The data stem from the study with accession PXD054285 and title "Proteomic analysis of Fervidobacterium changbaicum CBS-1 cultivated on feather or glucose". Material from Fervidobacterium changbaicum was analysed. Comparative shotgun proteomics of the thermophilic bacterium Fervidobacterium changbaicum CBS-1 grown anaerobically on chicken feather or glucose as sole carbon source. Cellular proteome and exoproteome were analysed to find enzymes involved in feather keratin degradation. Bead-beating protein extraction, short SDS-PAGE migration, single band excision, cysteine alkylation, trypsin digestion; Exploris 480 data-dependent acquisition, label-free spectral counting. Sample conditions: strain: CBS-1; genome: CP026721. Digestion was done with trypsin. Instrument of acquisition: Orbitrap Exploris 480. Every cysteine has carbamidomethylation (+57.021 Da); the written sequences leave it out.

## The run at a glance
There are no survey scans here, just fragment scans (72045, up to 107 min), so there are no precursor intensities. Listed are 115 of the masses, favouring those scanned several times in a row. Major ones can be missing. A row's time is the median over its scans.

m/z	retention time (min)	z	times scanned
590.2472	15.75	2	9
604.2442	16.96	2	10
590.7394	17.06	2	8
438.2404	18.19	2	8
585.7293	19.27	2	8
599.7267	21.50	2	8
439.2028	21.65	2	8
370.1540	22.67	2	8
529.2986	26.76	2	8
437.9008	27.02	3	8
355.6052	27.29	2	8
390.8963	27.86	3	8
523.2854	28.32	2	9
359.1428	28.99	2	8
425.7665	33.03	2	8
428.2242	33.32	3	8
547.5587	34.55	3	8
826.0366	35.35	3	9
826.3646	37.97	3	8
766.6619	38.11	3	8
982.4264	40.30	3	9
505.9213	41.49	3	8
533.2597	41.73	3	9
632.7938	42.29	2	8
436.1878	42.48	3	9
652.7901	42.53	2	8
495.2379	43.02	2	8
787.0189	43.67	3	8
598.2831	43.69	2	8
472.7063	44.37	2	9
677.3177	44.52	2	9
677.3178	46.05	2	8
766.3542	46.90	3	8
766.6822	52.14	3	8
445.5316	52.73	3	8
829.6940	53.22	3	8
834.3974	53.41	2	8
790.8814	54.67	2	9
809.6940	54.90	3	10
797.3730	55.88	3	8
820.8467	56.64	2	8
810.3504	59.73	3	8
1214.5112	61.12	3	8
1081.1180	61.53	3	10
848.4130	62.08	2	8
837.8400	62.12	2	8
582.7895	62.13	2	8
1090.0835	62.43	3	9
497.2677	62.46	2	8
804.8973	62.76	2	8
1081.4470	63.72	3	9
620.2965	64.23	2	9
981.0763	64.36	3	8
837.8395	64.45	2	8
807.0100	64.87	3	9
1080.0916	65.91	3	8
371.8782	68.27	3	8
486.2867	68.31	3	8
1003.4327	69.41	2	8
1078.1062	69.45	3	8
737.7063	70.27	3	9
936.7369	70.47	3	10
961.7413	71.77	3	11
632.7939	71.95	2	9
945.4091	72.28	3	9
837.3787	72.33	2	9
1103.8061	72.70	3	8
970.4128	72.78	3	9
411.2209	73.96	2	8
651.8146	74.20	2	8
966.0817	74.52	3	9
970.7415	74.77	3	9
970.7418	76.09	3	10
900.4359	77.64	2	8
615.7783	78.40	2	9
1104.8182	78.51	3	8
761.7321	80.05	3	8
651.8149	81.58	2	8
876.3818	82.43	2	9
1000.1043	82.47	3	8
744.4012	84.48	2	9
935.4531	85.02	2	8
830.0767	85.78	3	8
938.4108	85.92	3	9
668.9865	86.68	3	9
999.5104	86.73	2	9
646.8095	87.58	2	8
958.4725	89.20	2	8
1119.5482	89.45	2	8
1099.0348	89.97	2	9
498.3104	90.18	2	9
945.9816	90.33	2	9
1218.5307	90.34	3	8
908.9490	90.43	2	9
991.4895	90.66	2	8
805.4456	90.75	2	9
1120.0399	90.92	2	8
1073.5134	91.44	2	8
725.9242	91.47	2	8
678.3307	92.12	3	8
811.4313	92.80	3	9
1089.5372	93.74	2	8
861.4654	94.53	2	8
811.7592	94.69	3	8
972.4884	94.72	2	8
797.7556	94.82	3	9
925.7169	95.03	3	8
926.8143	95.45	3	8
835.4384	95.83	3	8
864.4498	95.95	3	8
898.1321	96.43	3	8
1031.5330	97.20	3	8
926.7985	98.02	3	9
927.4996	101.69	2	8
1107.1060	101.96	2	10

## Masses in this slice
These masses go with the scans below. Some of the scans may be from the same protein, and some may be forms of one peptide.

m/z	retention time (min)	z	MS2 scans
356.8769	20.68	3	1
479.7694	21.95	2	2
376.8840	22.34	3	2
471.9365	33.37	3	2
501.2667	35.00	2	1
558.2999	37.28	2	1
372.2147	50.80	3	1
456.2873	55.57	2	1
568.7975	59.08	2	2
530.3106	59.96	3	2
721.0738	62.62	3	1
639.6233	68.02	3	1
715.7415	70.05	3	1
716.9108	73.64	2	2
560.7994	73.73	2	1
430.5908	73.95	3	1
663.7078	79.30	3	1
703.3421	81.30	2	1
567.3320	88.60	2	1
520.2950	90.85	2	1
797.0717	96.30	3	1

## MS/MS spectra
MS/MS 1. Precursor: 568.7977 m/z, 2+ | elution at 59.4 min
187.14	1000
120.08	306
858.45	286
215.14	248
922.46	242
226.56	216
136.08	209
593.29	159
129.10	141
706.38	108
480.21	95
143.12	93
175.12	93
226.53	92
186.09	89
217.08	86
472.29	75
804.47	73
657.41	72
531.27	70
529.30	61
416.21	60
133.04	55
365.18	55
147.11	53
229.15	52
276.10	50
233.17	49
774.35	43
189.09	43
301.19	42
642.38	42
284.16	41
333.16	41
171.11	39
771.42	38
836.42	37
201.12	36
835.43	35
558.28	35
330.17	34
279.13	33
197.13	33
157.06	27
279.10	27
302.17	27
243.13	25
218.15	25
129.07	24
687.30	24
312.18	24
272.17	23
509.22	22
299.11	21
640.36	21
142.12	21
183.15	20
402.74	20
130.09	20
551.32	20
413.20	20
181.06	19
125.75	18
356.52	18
Ion assignments: 147.11 -> y1, 218.15 -> y2, 365.18 -> y3, 480.21 -> y4, 593.29 -> y5, 706.38 -> y6, 835.43 -> y7, 922.46 -> y8, 215.14 -> b2, 302.17 -> b3, 129.10 -> y1-H2O, 130.09 -> y1-NH3, 201.12 -> y2-NH3, 301.19 -> y3-CH4SO, 416.21 -> y4-CH4SO, 529.30 -> y5-CH4SO, 642.38 -> y6-CH4SO, 858.45 -> y8-CH4SO, 197.13 -> b2-H2O, 284.16 -> b3-H2O, 413.20 -> b4-H2O, 187.14 -> a2, 189.09 -> SE-CO internal, 217.08 -> SE internal
Possible peptides:
  TLSEIIDM(ox)AK: 99%

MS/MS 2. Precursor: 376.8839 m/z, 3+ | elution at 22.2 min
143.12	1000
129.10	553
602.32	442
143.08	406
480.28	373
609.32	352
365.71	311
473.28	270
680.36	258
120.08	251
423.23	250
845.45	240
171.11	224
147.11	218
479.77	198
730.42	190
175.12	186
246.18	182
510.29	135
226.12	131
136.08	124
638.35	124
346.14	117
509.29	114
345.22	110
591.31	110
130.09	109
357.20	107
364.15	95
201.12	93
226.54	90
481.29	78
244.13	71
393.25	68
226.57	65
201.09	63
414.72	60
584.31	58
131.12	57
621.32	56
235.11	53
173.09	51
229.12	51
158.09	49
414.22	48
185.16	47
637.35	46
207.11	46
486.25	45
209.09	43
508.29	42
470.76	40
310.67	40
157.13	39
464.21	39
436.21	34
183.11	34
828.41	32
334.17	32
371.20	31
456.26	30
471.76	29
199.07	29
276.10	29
Ion assignments: 175.12 -> y1, 345.22 -> y3, 473.28 -> y4, 602.32 -> y5, 730.42 -> y6, 365.71 -> y6++, 845.45 -> y7, 423.23 -> y7++, 479.77 -> y8++, 171.11 -> b2, 158.09 -> y1-NH3, 584.31 -> y5-H2O, 357.20 -> y6-NH3++, 828.41 -> y7-NH3, 414.22 -> y7-H2O++, 414.72 -> y7-NH3++, 470.76 -> y8-H2O++, 510.29 -> b5-NH3, 638.35 -> b6-H2O, 143.12 -> a2, 201.12 -> LD-CO internal, 229.12 -> LD internal, 244.13 -> DK internal, 486.25 -> LDKE internal
Possible peptides:
  AVLDKEQGLR: 99%

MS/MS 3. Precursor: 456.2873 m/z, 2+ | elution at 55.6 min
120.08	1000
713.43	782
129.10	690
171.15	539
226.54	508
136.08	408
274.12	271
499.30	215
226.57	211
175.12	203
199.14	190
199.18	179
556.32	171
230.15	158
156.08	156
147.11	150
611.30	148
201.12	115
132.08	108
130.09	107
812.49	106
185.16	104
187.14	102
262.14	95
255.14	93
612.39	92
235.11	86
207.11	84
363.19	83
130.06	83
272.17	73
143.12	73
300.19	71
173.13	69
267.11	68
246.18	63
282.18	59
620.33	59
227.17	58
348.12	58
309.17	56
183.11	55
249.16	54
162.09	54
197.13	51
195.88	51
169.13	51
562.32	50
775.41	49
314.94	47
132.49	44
Ion assignments: 175.12 -> y1, 272.17 -> y2, 499.30 -> y4, 612.39 -> y5, 713.43 -> y6, 812.49 -> y7, 199.14 -> b2, 300.19 -> b3, 255.14 -> y2-NH3, 282.18 -> b3-H2O, 171.15 -> a2
Possible peptides:
  VVTINLPR: 50%
  VVTLNLPR: 50%
The sequence fits with Ile and with Leu.

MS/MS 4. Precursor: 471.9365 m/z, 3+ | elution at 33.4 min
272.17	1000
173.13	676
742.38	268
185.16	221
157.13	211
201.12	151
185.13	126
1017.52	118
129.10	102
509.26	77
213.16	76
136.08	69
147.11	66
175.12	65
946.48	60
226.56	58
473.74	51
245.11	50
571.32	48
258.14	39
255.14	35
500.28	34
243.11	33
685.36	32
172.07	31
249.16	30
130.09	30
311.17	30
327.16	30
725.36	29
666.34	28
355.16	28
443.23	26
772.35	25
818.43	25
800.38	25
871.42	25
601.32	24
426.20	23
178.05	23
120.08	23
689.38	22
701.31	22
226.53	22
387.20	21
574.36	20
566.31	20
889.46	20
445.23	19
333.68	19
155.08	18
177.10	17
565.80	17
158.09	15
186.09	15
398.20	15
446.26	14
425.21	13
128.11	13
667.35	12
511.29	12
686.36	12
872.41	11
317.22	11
Ion assignments: 147.11 -> y1, 317.22 -> y3, 446.26 -> y4, 574.36 -> y5, 689.38 -> y6, 818.43 -> y7, 889.46 -> y8, 445.23 -> y8++, 946.48 -> y9, 473.74 -> y9++, 1017.52 -> y10, 509.26 -> y10++, 565.80 -> y11++, 601.32 -> y12++, 213.16 -> b2, 129.10 -> y1-H2O, 130.09 -> y1-NH3, 185.16 -> a2, 566.31 -> y11++ iso1
Possible peptides:
  VIAIAGAEDKEAVK: 99%
Another precursor seems to contribute: SLGNAIDPR [z=2] - 175.12 -> y1, 201.12 -> b2, 258.14 -> b3, 272.17 -> y2, 387.20 -> y3, 500.28 -> y4, 571.32 -> y5, 685.36 -> y6, 742.38 -> y7

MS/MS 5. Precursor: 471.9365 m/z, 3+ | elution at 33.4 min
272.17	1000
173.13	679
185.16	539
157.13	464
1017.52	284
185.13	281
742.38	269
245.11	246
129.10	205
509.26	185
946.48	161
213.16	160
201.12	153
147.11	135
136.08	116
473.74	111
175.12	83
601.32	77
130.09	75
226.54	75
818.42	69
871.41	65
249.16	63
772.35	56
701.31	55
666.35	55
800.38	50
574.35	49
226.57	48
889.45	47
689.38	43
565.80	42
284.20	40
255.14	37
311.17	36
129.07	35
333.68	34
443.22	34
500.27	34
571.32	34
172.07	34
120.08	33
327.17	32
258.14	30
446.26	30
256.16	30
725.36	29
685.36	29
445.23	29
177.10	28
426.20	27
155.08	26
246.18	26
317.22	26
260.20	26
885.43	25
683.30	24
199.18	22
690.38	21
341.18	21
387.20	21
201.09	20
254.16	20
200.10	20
Same precursor as scan 4 and at about the same time. The peaks in common include scan 4's y8, y8++, y9, y9++, y10, y10++, y11++ and y12++.
Ion assignments: 147.11 -> y1, 246.18 -> y2, 317.22 -> y3, 446.26 -> y4, 574.35 -> y5, 689.38 -> y6, 818.42 -> y7, 889.45 -> y8, 445.23 -> y8++, 946.48 -> y9, 473.74 -> y9++, 1017.52 -> y10, 509.26 -> y10++, 565.80 -> y11++, 601.32 -> y12++, 213.16 -> b2, 284.20 -> b3, 129.10 -> y1-H2O, 130.09 -> y1-NH3, 185.16 -> a2, 200.10 -> AGA internal, 256.16 -> AIA internal
Possible peptides:
  VIAIAGAEDKEAVK: 99%
Another precursor seems to contribute: SLGNAIDPR [z=2] - 175.12 -> y1, 201.12 -> b2, 258.14 -> b3, 272.17 -> y2, 387.20 -> y3, 443.22 -> b5, 571.32 -> y5, 685.36 -> y6, 742.38 -> y7

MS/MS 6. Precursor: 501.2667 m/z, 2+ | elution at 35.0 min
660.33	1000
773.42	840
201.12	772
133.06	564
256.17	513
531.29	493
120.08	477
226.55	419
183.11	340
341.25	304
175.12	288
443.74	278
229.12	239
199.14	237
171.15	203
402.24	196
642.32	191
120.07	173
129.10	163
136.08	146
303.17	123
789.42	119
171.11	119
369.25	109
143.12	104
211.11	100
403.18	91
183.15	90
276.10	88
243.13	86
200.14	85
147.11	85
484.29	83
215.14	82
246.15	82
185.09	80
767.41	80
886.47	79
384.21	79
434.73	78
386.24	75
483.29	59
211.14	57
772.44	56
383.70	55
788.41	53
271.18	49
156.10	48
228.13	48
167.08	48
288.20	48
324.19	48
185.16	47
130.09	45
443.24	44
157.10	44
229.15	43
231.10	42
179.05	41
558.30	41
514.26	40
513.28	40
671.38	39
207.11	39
Ion assignments: 175.12 -> y1, 288.20 -> y2, 402.24 -> y3, 531.29 -> y4, 660.33 -> y5, 773.42 -> y6, 229.12 -> b2, 271.18 -> y2-NH3, 513.28 -> y4-H2O, 514.26 -> y4-NH3, 642.32 -> y5-H2O, 211.11 -> b2-H2O, 324.19 -> b3-H2O, 201.12 -> a2, 200.14 -> NL-CO internal, 215.14 -> IE-CO internal, 228.13 -> NL internal, 243.13 -> IE internal
Possible peptides:
  EVIEENLR: 99%

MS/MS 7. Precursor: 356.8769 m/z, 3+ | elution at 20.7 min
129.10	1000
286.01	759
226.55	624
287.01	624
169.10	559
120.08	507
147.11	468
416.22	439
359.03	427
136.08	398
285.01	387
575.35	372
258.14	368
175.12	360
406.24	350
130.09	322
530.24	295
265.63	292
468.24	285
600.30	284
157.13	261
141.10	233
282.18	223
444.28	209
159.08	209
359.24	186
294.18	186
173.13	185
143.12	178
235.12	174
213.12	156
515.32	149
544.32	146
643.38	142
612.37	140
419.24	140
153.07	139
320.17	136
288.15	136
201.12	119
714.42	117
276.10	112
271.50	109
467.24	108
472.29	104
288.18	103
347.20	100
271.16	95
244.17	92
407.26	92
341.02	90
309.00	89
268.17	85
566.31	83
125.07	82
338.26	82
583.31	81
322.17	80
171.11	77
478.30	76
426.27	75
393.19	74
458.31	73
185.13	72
Ion assignments: 175.12 -> y1, 416.22 -> y4, 544.32 -> y5, 643.38 -> y6, 714.42 -> y7, 406.24 -> y8++, 271.16 -> y8+++, 258.14 -> b3
Possible peptides:
  SGIPAVKPGSR: 90%

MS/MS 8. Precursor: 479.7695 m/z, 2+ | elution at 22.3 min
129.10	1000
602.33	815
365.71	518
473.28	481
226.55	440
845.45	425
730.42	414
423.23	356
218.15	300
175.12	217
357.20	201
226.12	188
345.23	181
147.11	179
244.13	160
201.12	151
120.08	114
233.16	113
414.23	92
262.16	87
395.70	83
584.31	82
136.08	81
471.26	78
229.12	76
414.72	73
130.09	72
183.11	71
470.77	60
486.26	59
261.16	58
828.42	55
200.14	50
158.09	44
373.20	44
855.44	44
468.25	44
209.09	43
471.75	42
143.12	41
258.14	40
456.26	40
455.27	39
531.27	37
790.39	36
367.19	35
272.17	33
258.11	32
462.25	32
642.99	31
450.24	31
Compared with scan 2, the neutral mass is about 170.11 Da lighter. Shared peaks include that scan's y1, y3, y4, y5, y6, y6++, y7 and y7++.
Ion assignments: 175.12 -> y1, 345.23 -> y3, 473.28 -> y4, 602.33 -> y5, 730.42 -> y6, 365.71 -> y6++, 845.45 -> y7, 423.23 -> y7++, 229.12 -> b2, 486.26 -> b4, 158.09 -> y1-NH3, 455.27 -> y4-H2O, 584.31 -> y5-H2O, 357.20 -> y6-NH3++, 828.42 -> y7-NH3, 414.23 -> y7-H2O++, 414.72 -> y7-NH3++, 468.25 -> b4-H2O, 201.12 -> a2, 470.77 -> precursor-H2O++, 244.13 -> DK internal, 258.14 -> KE internal
Possible peptides:
  LDKEQGLR: 99%

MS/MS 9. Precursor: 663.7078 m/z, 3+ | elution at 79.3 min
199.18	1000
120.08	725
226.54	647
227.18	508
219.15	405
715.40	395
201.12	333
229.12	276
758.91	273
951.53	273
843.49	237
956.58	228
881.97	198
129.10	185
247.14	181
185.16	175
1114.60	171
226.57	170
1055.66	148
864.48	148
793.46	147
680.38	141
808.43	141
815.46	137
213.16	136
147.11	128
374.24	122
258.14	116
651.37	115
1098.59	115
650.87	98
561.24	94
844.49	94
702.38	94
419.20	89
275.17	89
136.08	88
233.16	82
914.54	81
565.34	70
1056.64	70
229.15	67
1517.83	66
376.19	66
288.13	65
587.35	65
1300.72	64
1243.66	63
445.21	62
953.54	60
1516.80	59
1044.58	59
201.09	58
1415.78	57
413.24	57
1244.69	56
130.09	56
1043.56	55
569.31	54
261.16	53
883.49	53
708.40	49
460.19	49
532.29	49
Ion assignments: 147.11 -> y1, 275.17 -> y2, 715.40 -> y6, 843.49 -> y7, 956.58 -> y8, 1055.66 -> y9, 1300.72 -> y12, 650.87 -> y12++, 1516.80 -> y14, 758.91 -> y14++, 808.43 -> y15++, 881.97 -> y16++, 227.18 -> b2, 374.24 -> b3, 793.46 -> b15++, 129.10 -> y1-H2O, 130.09 -> y1-NH3, 258.14 -> y2-NH3, 413.24 -> y7-H2O++, 199.18 -> a2, 201.12 -> VT internal, 219.15 -> FV-CO internal, 233.16 -> IF-CO internal, 247.14 -> FV internal, 261.16 -> IF internal, 120.08 -> Imm-F, 651.37 -> y12++ iso1
Possible peptides:
  LIFVTDGGMVIKPTLEQK: 99%
Another precursor seems to contribute: LVAEVIDELGIR [z=2] - 213.16 -> b2, 587.35 -> y5, 702.38 -> y6, 815.46 -> y7, 914.54 -> y8

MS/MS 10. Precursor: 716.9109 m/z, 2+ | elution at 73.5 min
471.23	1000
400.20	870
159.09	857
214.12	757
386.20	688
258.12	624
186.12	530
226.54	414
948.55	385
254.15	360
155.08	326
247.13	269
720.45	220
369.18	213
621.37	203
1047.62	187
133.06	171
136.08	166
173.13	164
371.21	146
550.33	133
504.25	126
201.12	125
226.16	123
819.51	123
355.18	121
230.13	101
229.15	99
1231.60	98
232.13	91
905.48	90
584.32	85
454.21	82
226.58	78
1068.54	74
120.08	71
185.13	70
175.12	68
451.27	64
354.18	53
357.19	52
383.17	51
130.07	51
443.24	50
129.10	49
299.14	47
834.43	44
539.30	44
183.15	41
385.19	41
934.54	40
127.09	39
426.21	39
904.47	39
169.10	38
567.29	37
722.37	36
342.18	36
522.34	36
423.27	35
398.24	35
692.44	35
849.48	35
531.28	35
Ion assignments: 133.06 -> y1, 232.13 -> y2, 386.20 -> y4, 451.27 -> b4, 550.33 -> b5, 621.37 -> b6, 819.51 -> b8, 948.55 -> b9, 1047.62 -> b10, 214.12 -> y2-H2O, 369.18 -> y4-NH3, 423.27 -> a4, 522.34 -> a5, 254.15 -> VPG internal
Possible peptides:
  LLSHVAVVEVPGVN: 99%

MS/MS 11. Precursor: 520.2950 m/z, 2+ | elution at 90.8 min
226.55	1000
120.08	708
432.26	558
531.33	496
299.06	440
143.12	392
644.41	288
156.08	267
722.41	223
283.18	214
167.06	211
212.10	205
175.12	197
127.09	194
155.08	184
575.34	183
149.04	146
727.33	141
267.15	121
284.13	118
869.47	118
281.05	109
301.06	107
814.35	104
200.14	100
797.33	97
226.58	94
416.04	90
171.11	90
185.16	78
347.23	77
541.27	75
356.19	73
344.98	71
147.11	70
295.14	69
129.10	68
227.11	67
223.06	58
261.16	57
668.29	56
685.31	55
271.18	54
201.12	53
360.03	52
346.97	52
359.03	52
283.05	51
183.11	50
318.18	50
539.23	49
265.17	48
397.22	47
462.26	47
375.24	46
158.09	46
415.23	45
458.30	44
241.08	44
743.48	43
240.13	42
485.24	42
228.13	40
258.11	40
Ion assignments: 147.11 -> y1, 347.23 -> y3, 462.26 -> y4, 575.34 -> y5, 722.41 -> y6, 869.47 -> y7, 171.11 -> b2, 318.18 -> b3, 129.10 -> y1-H2O, 143.12 -> a2, 120.08 -> Imm-F
Possible peptides:
  GLFFIDSIK: 99%

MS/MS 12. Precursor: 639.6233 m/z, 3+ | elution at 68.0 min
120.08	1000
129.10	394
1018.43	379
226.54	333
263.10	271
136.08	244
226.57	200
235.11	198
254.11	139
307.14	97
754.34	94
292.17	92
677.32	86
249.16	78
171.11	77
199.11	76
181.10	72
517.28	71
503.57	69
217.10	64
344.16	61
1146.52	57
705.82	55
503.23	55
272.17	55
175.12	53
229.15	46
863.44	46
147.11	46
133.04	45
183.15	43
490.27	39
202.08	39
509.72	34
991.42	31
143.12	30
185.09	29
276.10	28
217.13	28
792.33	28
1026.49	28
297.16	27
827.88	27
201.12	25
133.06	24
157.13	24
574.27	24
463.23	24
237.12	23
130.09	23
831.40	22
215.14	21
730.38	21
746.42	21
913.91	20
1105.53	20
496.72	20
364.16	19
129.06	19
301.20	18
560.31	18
Ion assignments: 147.11 -> y1, 307.14 -> y2, 517.28 -> y4, 677.32 -> y5, 792.33 -> y6, 1018.43 -> y8, 509.72 -> y8++, 1146.52 -> y9, 705.82 -> y11++, 754.34 -> y12++, 503.23 -> y12+++, 827.88 -> y13++, 263.10 -> b2, 129.10 -> y1-H2O, 130.09 -> y1-NH3, 235.11 -> a2, 171.11 -> PT-CO internal, 181.10 -> PT-H2O internal, 199.11 -> PT internal, 292.17 -> YK internal, 490.27 -> PTYK internal, 120.08 -> Imm-F, 133.04 -> Imm-C(cam), 136.08 -> Imm-Y, 503.57 -> y12+++ iso1
Possible peptides:
  FDFPTYKPEDCPLCK: 99%

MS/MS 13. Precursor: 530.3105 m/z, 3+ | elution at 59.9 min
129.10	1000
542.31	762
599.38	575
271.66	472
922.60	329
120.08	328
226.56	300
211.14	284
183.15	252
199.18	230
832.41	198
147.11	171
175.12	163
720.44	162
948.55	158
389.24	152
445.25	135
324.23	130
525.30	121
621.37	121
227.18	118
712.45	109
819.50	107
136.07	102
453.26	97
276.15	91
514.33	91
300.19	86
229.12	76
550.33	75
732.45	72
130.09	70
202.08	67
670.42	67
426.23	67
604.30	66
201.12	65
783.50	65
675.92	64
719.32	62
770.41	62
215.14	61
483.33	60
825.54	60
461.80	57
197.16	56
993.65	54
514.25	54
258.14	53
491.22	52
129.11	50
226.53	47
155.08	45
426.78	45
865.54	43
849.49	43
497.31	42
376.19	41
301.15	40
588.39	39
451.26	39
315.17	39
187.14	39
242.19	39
Compared with scan 10, this peptide measures about 156.10 Da heavier. Recurring here: that scan's b4, b5, b6, b8 and b9. Shifted by that mass: scan 10's y4 to 542.31 (y5 here).
Ion assignments: 175.12 -> y1, 445.25 -> y4, 542.31 -> y5, 271.66 -> y5++, 770.41 -> y7, 227.18 -> b2, 451.26 -> b4, 550.33 -> b5, 621.37 -> b6, 720.44 -> b7, 819.50 -> b8, 948.55 -> b9, 199.18 -> a2, 129.11 -> Imm-R
Possible peptides:
  LLSHVAVVEVPGVNR: 99%

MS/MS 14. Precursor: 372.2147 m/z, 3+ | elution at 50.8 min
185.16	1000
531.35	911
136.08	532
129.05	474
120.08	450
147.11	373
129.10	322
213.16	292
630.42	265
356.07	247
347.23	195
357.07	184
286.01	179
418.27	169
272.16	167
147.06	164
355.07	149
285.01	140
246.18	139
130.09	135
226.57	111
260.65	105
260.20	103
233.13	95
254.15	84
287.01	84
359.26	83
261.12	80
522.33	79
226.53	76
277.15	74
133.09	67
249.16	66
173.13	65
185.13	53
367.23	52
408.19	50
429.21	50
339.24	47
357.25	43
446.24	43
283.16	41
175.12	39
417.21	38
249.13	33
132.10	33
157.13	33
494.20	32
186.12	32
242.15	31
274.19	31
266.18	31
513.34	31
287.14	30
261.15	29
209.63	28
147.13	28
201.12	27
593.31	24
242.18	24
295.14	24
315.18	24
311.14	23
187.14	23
Ion assignments: 147.11 -> y1, 246.18 -> y2, 359.26 -> y3, 522.33 -> y4, 186.12 -> b2, 446.24 -> b4, 593.31 -> b5, 129.10 -> y1-H2O, 130.09 -> y1-NH3, 133.09 -> b3-H2O++, 429.21 -> b4-NH3, 408.19 -> PYF internal, 120.08 -> Imm-F, 136.08 -> Imm-Y
Possible peptides:
  GKPYFYLVK: 99%

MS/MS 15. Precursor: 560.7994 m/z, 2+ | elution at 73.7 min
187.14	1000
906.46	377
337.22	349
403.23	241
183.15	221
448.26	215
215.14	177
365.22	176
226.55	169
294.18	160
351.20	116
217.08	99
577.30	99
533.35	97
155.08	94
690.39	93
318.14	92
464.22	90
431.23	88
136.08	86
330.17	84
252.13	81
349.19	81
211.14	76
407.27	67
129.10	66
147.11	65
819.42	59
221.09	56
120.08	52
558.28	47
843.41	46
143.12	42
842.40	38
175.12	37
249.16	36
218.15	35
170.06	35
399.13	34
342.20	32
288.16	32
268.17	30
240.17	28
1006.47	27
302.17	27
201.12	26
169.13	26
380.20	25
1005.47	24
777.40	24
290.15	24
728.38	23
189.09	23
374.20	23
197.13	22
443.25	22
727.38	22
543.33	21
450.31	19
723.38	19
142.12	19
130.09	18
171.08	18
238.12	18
Relative to scan 1, this peptide measures about 16.00 Da lighter. Recurring here: that scan's b2, b3, y1 and y2. Moved by the same mass: that scan's y3 to 349.19, y4 to 464.22, y5 to 577.30, y6 to 690.39, y7 to 819.42.
Ion assignments: 147.11 -> y1, 218.15 -> y2, 349.19 -> y3, 464.22 -> y4, 577.30 -> y5, 690.39 -> y6, 819.42 -> y7, 906.46 -> y8, 215.14 -> b2, 302.17 -> b3, 129.10 -> y1-H2O, 130.09 -> y1-NH3, 201.12 -> y2-NH3, 197.13 -> b2-H2O, 187.14 -> a2, 330.17 -> LSE internal, 342.20 -> IID internal
Possible peptides:
  TLSEIIDMAK: 99%

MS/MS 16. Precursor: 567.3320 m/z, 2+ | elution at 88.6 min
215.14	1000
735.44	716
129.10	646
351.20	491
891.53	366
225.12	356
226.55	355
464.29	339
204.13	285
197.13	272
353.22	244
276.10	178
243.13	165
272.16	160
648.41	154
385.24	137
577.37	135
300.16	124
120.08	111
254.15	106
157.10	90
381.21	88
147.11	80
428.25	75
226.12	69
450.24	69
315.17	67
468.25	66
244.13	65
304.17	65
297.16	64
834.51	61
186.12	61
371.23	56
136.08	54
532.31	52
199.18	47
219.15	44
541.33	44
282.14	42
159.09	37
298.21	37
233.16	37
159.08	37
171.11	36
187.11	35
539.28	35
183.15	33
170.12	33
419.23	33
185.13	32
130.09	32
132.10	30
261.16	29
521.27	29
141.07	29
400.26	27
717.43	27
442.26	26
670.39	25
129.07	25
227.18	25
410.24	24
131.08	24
Ion assignments: 147.11 -> y1, 204.13 -> y2, 351.20 -> y3, 464.29 -> y4, 577.37 -> y5, 648.41 -> y6, 735.44 -> y7, 834.51 -> y8, 891.53 -> y9, 243.13 -> b2, 300.16 -> b3, 129.10 -> y1-H2O, 130.09 -> y1-NH3, 186.12 -> y2-H2O, 187.11 -> y2-NH3, 717.43 -> y7-H2O, 225.12 -> b2-H2O, 282.14 -> b3-H2O, 381.21 -> b4-H2O, 468.25 -> b5-H2O, 539.28 -> b6-H2O, 215.14 -> a2, 272.16 -> a3, 131.08 -> SA-CO internal, 141.07 -> SA-H2O internal, 157.10 -> GV internal, 159.08 -> SA internal, 171.11 -> LG internal, 185.13 -> AI internal, 199.18 -> IL-CO internal, 227.18 -> IL internal, 233.16 -> LF-CO internal, 244.13 -> GVS internal, 261.16 -> LF internal, 298.21 -> AIL internal, 315.17 -> GVSA internal, 371.23 -> VSAI internal, 385.24 -> SAIL internal, 120.08 -> Imm-F
Possible peptides:
  ELGVSAILFGK: 50%
  ELGVSALLFGK: 50%
The sequence fits with Ile and with Leu.

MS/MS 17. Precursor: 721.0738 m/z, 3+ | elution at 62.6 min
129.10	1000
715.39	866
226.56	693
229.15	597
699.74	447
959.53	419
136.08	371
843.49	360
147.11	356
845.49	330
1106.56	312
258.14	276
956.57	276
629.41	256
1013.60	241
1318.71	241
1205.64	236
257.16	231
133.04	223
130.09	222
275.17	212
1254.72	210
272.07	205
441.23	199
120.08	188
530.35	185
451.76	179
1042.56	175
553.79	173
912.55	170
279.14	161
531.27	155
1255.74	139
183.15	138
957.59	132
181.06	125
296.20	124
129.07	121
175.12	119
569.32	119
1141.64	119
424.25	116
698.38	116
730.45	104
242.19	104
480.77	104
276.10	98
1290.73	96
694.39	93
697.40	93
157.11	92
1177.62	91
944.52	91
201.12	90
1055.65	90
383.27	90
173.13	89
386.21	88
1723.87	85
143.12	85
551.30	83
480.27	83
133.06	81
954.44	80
Relative to scan 9, the neutral mass is about 172.10 Da heavier. Shared peaks include scan 9's y1, y2, y6, y7, y8 and y9.
Ion assignments: 147.11 -> y1, 275.17 -> y2, 715.39 -> y6, 843.49 -> y7, 956.57 -> y8, 1055.65 -> y9, 383.27 -> b3, 530.35 -> b4, 629.41 -> b5, 730.45 -> b6, 845.49 -> b7, 451.76 -> b8++, 959.53 -> b9, 480.27 -> b9++, 1106.56 -> b10, 553.79 -> b10++, 1205.64 -> b11, 1318.71 -> b12, 129.10 -> y1-H2O, 130.09 -> y1-NH3, 258.14 -> y2-NH3, 386.21 -> y3-H2O, 697.40 -> y6-H2O, 698.38 -> y6-NH3, 257.16 -> b4-NH3++, 1042.56 -> b10-CH4SO, 1141.64 -> b11-CH4SO, 1254.72 -> b12-CH4SO, 699.74 -> precursor-CH4SO+++, 173.13 -> VT-CO internal, 201.12 -> VT internal, 242.19 -> IK internal, 441.23 -> PTLE internal, 120.08 -> Imm-F
Possible peptides:
  RLIFVTDGGM(ox)VIKPTLEQK: 99%

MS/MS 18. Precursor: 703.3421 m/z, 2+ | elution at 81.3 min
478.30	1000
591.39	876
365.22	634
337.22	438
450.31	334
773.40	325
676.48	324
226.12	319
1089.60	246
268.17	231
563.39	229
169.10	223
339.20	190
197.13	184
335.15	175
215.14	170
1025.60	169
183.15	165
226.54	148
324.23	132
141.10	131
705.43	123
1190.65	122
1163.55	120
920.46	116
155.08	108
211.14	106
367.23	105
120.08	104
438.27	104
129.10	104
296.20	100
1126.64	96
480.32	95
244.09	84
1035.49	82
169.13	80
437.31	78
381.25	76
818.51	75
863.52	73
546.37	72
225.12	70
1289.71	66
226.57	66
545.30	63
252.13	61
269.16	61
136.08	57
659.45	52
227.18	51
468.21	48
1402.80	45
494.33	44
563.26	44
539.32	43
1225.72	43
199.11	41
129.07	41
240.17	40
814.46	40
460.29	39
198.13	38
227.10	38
Ion assignments: 335.15 -> y2, 563.26 -> y4, 773.40 -> y6, 920.46 -> y7, 1035.49 -> y8, 1163.55 -> y10, 225.12 -> b2-H2O, 468.21 -> b5-H2O, 215.14 -> a2, 120.08 -> Imm-F
Possible peptides:
  ELGADFPIIDCR: 90%
Another precursor seems to contribute: APVVLPQIVTPELTNM(ox)LKK [z=3] - 169.10 -> b2, 268.17 -> b3, 367.23 -> b4, 480.32 -> b5, 705.43 -> b7, 818.51 -> b8, 1089.60 -> y9, 1190.65 -> y10, 1289.71 -> y11, 1402.80 -> y12

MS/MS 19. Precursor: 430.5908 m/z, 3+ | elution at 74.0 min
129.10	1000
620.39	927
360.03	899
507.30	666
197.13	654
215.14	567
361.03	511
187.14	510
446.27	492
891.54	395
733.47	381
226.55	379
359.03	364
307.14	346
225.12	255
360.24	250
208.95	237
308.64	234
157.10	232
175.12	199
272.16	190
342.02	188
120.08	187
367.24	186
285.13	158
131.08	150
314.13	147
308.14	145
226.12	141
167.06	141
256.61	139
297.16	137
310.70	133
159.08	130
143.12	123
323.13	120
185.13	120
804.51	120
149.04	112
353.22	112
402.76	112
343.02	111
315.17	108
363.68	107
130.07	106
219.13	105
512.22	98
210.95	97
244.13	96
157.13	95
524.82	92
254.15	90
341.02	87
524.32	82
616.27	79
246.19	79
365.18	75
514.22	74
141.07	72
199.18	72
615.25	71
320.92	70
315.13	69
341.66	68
Ion assignments: 175.12 -> y1, 360.24 -> y3, 507.30 -> y4, 254.15 -> y4++, 620.39 -> y5, 310.70 -> y5++, 733.47 -> y6, 367.24 -> y6++, 804.51 -> y7, 402.76 -> y7++, 891.54 -> y8, 446.27 -> y8++, 524.32 -> y10++, 225.12 -> b2-H2O, 215.14 -> a2, 272.16 -> a3, 226.12 -> GVS-H2O internal, 244.13 -> GVS internal, 315.17 -> GVSA internal, 120.08 -> Imm-F, 524.82 -> y10++ iso1
Possible peptides:
  ELGVSAILFGKR: 99%

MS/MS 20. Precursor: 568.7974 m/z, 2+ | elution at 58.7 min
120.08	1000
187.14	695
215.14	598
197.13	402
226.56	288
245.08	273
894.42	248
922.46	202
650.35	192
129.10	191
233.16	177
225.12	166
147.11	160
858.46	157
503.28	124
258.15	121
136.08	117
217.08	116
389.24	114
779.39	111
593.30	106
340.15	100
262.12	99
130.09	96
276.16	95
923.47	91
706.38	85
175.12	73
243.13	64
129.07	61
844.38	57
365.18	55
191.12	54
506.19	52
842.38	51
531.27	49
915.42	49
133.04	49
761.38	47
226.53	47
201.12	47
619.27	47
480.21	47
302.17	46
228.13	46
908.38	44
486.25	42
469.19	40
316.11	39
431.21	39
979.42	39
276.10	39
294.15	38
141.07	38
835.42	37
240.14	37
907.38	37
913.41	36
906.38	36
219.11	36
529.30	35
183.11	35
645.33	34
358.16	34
The same precursor as scan 1. The peaks in common include that scan's b3, y1, y3, y4, y5, y6, y7 and y8.
Ion assignments: 147.11 -> y1, 365.18 -> y3, 480.21 -> y4, 593.30 -> y5, 706.38 -> y6, 835.42 -> y7, 922.46 -> y8, 215.14 -> b2, 302.17 -> b3, 431.21 -> b4, 129.10 -> y1-H2O, 130.09 -> y1-NH3, 201.12 -> y2-NH3, 529.30 -> y5-CH4SO, 858.46 -> y8-CH4SO, 197.13 -> b2-H2O, 187.14 -> a2
Possible peptides:
  TLSEIIDM(ox)AK: 99%

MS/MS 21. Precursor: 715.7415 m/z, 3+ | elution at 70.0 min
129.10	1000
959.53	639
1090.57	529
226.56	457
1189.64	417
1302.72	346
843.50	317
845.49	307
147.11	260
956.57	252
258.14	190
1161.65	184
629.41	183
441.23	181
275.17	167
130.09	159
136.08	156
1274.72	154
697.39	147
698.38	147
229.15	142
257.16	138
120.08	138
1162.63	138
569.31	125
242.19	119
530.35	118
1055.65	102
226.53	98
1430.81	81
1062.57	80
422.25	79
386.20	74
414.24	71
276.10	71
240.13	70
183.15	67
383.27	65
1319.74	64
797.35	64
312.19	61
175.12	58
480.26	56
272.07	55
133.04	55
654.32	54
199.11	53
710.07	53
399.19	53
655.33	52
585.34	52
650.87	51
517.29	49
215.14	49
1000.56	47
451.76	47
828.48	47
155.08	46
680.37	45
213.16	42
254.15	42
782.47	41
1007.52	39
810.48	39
Compared with scan 17, the neutral mass is about 16.00 Da lighter. Recurring here: scan 17's b8++, b9, b9++, y1, y2, y7, y8 and y9. Moved by the same mass: scan 17's b10 to 1090.57, b11 to 1189.64, b12 to 1302.72.
Ion assignments: 147.11 -> y1, 275.17 -> y2, 517.29 -> y4, 843.50 -> y7, 422.25 -> y7++, 956.57 -> y8, 1055.65 -> y9, 650.87 -> y12++, 383.27 -> b3, 530.35 -> b4, 629.41 -> b5, 845.49 -> b7, 451.76 -> b8++, 959.53 -> b9, 480.26 -> b9++, 1090.57 -> b10, 1189.64 -> b11, 1302.72 -> b12, 1430.81 -> b13, 129.10 -> y1-H2O, 130.09 -> y1-NH3, 258.14 -> y2-NH3, 386.20 -> y3-H2O, 697.39 -> y6-H2O, 698.38 -> y6-NH3, 585.34 -> y10-NH3++, 257.16 -> b4-NH3++, 414.24 -> b7-H2O++, 1062.57 -> a10, 1274.72 -> a12, 710.07 -> precursor-NH3+++, 199.11 -> PT internal, 213.16 -> VI internal, 215.14 -> TL internal, 242.19 -> IK internal, 312.19 -> PTL internal, 441.23 -> PTLE internal, 120.08 -> Imm-F
Possible peptides:
  RLIFVTDGGMVIKPTLEQK: 99%

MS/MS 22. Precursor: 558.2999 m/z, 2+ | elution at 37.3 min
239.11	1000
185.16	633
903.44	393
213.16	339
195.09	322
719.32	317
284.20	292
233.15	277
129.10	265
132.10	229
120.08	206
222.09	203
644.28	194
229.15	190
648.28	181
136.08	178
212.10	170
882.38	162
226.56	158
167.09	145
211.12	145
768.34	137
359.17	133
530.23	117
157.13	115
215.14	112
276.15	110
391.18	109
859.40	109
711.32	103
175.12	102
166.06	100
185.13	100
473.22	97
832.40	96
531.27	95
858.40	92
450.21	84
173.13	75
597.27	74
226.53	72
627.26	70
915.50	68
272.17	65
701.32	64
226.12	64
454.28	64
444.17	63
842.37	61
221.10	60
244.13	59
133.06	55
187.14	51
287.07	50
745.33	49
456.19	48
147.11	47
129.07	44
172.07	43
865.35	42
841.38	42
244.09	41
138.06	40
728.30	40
Against scan 4, this peptide measures about 298.20 Da lighter. Recurring here: scan 4's b2. Moved by the same mass: that scan's y5 to 276.15 (y2 here), y6 to 391.18 (y3 here), y9 to 648.28 (y6 here), y10 to 719.32 (y7 here).
Ion assignments: 276.15 -> y2, 391.18 -> y3, 648.28 -> y6, 719.32 -> y7, 832.40 -> y8, 903.44 -> y9, 213.16 -> b2, 284.20 -> b3, 185.16 -> a2
Possible peptides:
  VIAIAGAEDKE: 99%

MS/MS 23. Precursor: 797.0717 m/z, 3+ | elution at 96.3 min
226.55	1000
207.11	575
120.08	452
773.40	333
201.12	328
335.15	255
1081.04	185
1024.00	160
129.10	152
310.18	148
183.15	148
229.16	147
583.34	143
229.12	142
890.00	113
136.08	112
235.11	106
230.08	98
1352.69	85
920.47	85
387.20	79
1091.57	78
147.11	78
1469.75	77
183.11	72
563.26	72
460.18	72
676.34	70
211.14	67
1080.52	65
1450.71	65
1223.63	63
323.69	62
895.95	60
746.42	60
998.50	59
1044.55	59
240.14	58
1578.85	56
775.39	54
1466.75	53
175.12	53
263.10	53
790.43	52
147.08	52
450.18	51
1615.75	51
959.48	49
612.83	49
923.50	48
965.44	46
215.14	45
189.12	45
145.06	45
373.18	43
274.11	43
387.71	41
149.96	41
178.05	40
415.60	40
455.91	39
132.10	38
Ion assignments: 175.12 -> y1, 335.15 -> y2, 450.18 -> y3, 563.26 -> y4, 676.34 -> y5, 773.40 -> y6, 387.20 -> y6++, 920.47 -> y7, 959.48 -> y16++, 1024.00 -> y17++, 1080.52 -> y18++, 229.12 -> b2, 1450.71 -> b13-H2O, 201.12 -> a2, 120.08 -> Imm-F
Possible peptides:
  EVIEENLRELGADFPIIDCR at M+1: 99%

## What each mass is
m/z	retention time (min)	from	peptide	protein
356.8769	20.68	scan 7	SGIPAVKPGSR	pyrE
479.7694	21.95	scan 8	LDKEQGLR	Phosphate butyryltransferase (A0ABX5QTS6)
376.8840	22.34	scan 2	AVLDKEQGLR	Phosphate butyryltransferase (A0ABX5QTS6)
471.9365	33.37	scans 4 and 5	VIAIAGAEDKEAVK	Phosphate butyryltransferase (A0ABX5QTS6)
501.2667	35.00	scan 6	EVIEENLR	Phosphate butyryltransferase (A0ABX5QTS6)
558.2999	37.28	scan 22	VIAIAGAEDKE	Phosphate butyryltransferase (A0ABX5QTS6)
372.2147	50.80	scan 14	GKPYFYLVK	pyrE
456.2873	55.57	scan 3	VVTINLPR (I or L uncertain)	Anaerobic ribonucleoside-triphosphate reductase (A0ABX5QS47)
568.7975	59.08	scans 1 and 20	TLSEIIDM(ox)AK	Phosphate butyryltransferase (A0ABX5QTS6)
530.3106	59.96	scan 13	LLSHVAVVEVPGVNR	Phosphate butyryltransferase (A0ABX5QTS6)
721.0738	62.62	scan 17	RLIFVTDGGM(ox)VIKPTLEQK	Phosphate butyryltransferase (A0ABX5QTS6)
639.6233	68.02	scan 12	FDFPTYKPEDCPLCK	pyrE
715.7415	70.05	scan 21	RLIFVTDGGMVIKPTLEQK	Phosphate butyryltransferase (A0ABX5QTS6)
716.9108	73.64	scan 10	LLSHVAVVEVPGVN	Phosphate butyryltransferase (A0ABX5QTS6)
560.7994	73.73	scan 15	TLSEIIDMAK	Phosphate butyryltransferase (A0ABX5QTS6)
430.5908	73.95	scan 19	ELGVSAILFGKR	Phosphate butyryltransferase (A0ABX5QTS6)
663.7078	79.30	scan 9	LIFVTDGGMVIKPTLEQK	Phosphate butyryltransferase (A0ABX5QTS6)
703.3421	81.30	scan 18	ELGADFPIIDCR	Phosphate butyryltransferase (A0ABX5QTS6)
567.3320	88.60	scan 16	ELGVSAILFGK (I or L uncertain)	Phosphate butyryltransferase (A0ABX5QTS6)
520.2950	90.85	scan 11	GLFFIDSIK	Anaerobic ribonucleoside-triphosphate reductase (A0ABX5QS47)
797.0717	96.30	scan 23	EVIEENLRELGADFPIIDCR at M+1	Phosphate butyryltransferase (A0ABX5QTS6)

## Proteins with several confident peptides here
- Scans 1, 2, 4, 5, 6, 8, 9, 10, 13, 15, 16, 17, 18, 19, 20, 21, 22 and 23: 14 peptides of Phosphate butyryltransferase (CBS1_07980, A0ABX5QTS6). These scans cover residues 4-13, 18-31, 38-69, 103-112 and 116-148 of its 293 residues.
- Scans 3 and 11: 2 peptides of Anaerobic ribonucleoside-triphosphate reductase (CBS1_04990, A0ABX5QS47). These scans cover residues 139-147 and 369-376 of its 641 residues.
- Scans 7, 12 and 14: 3 peptides of Orotate phosphoribosyltransferase (pyrE, A0ABX5QQT8). These scans cover residues 165-199 of its 204 residues.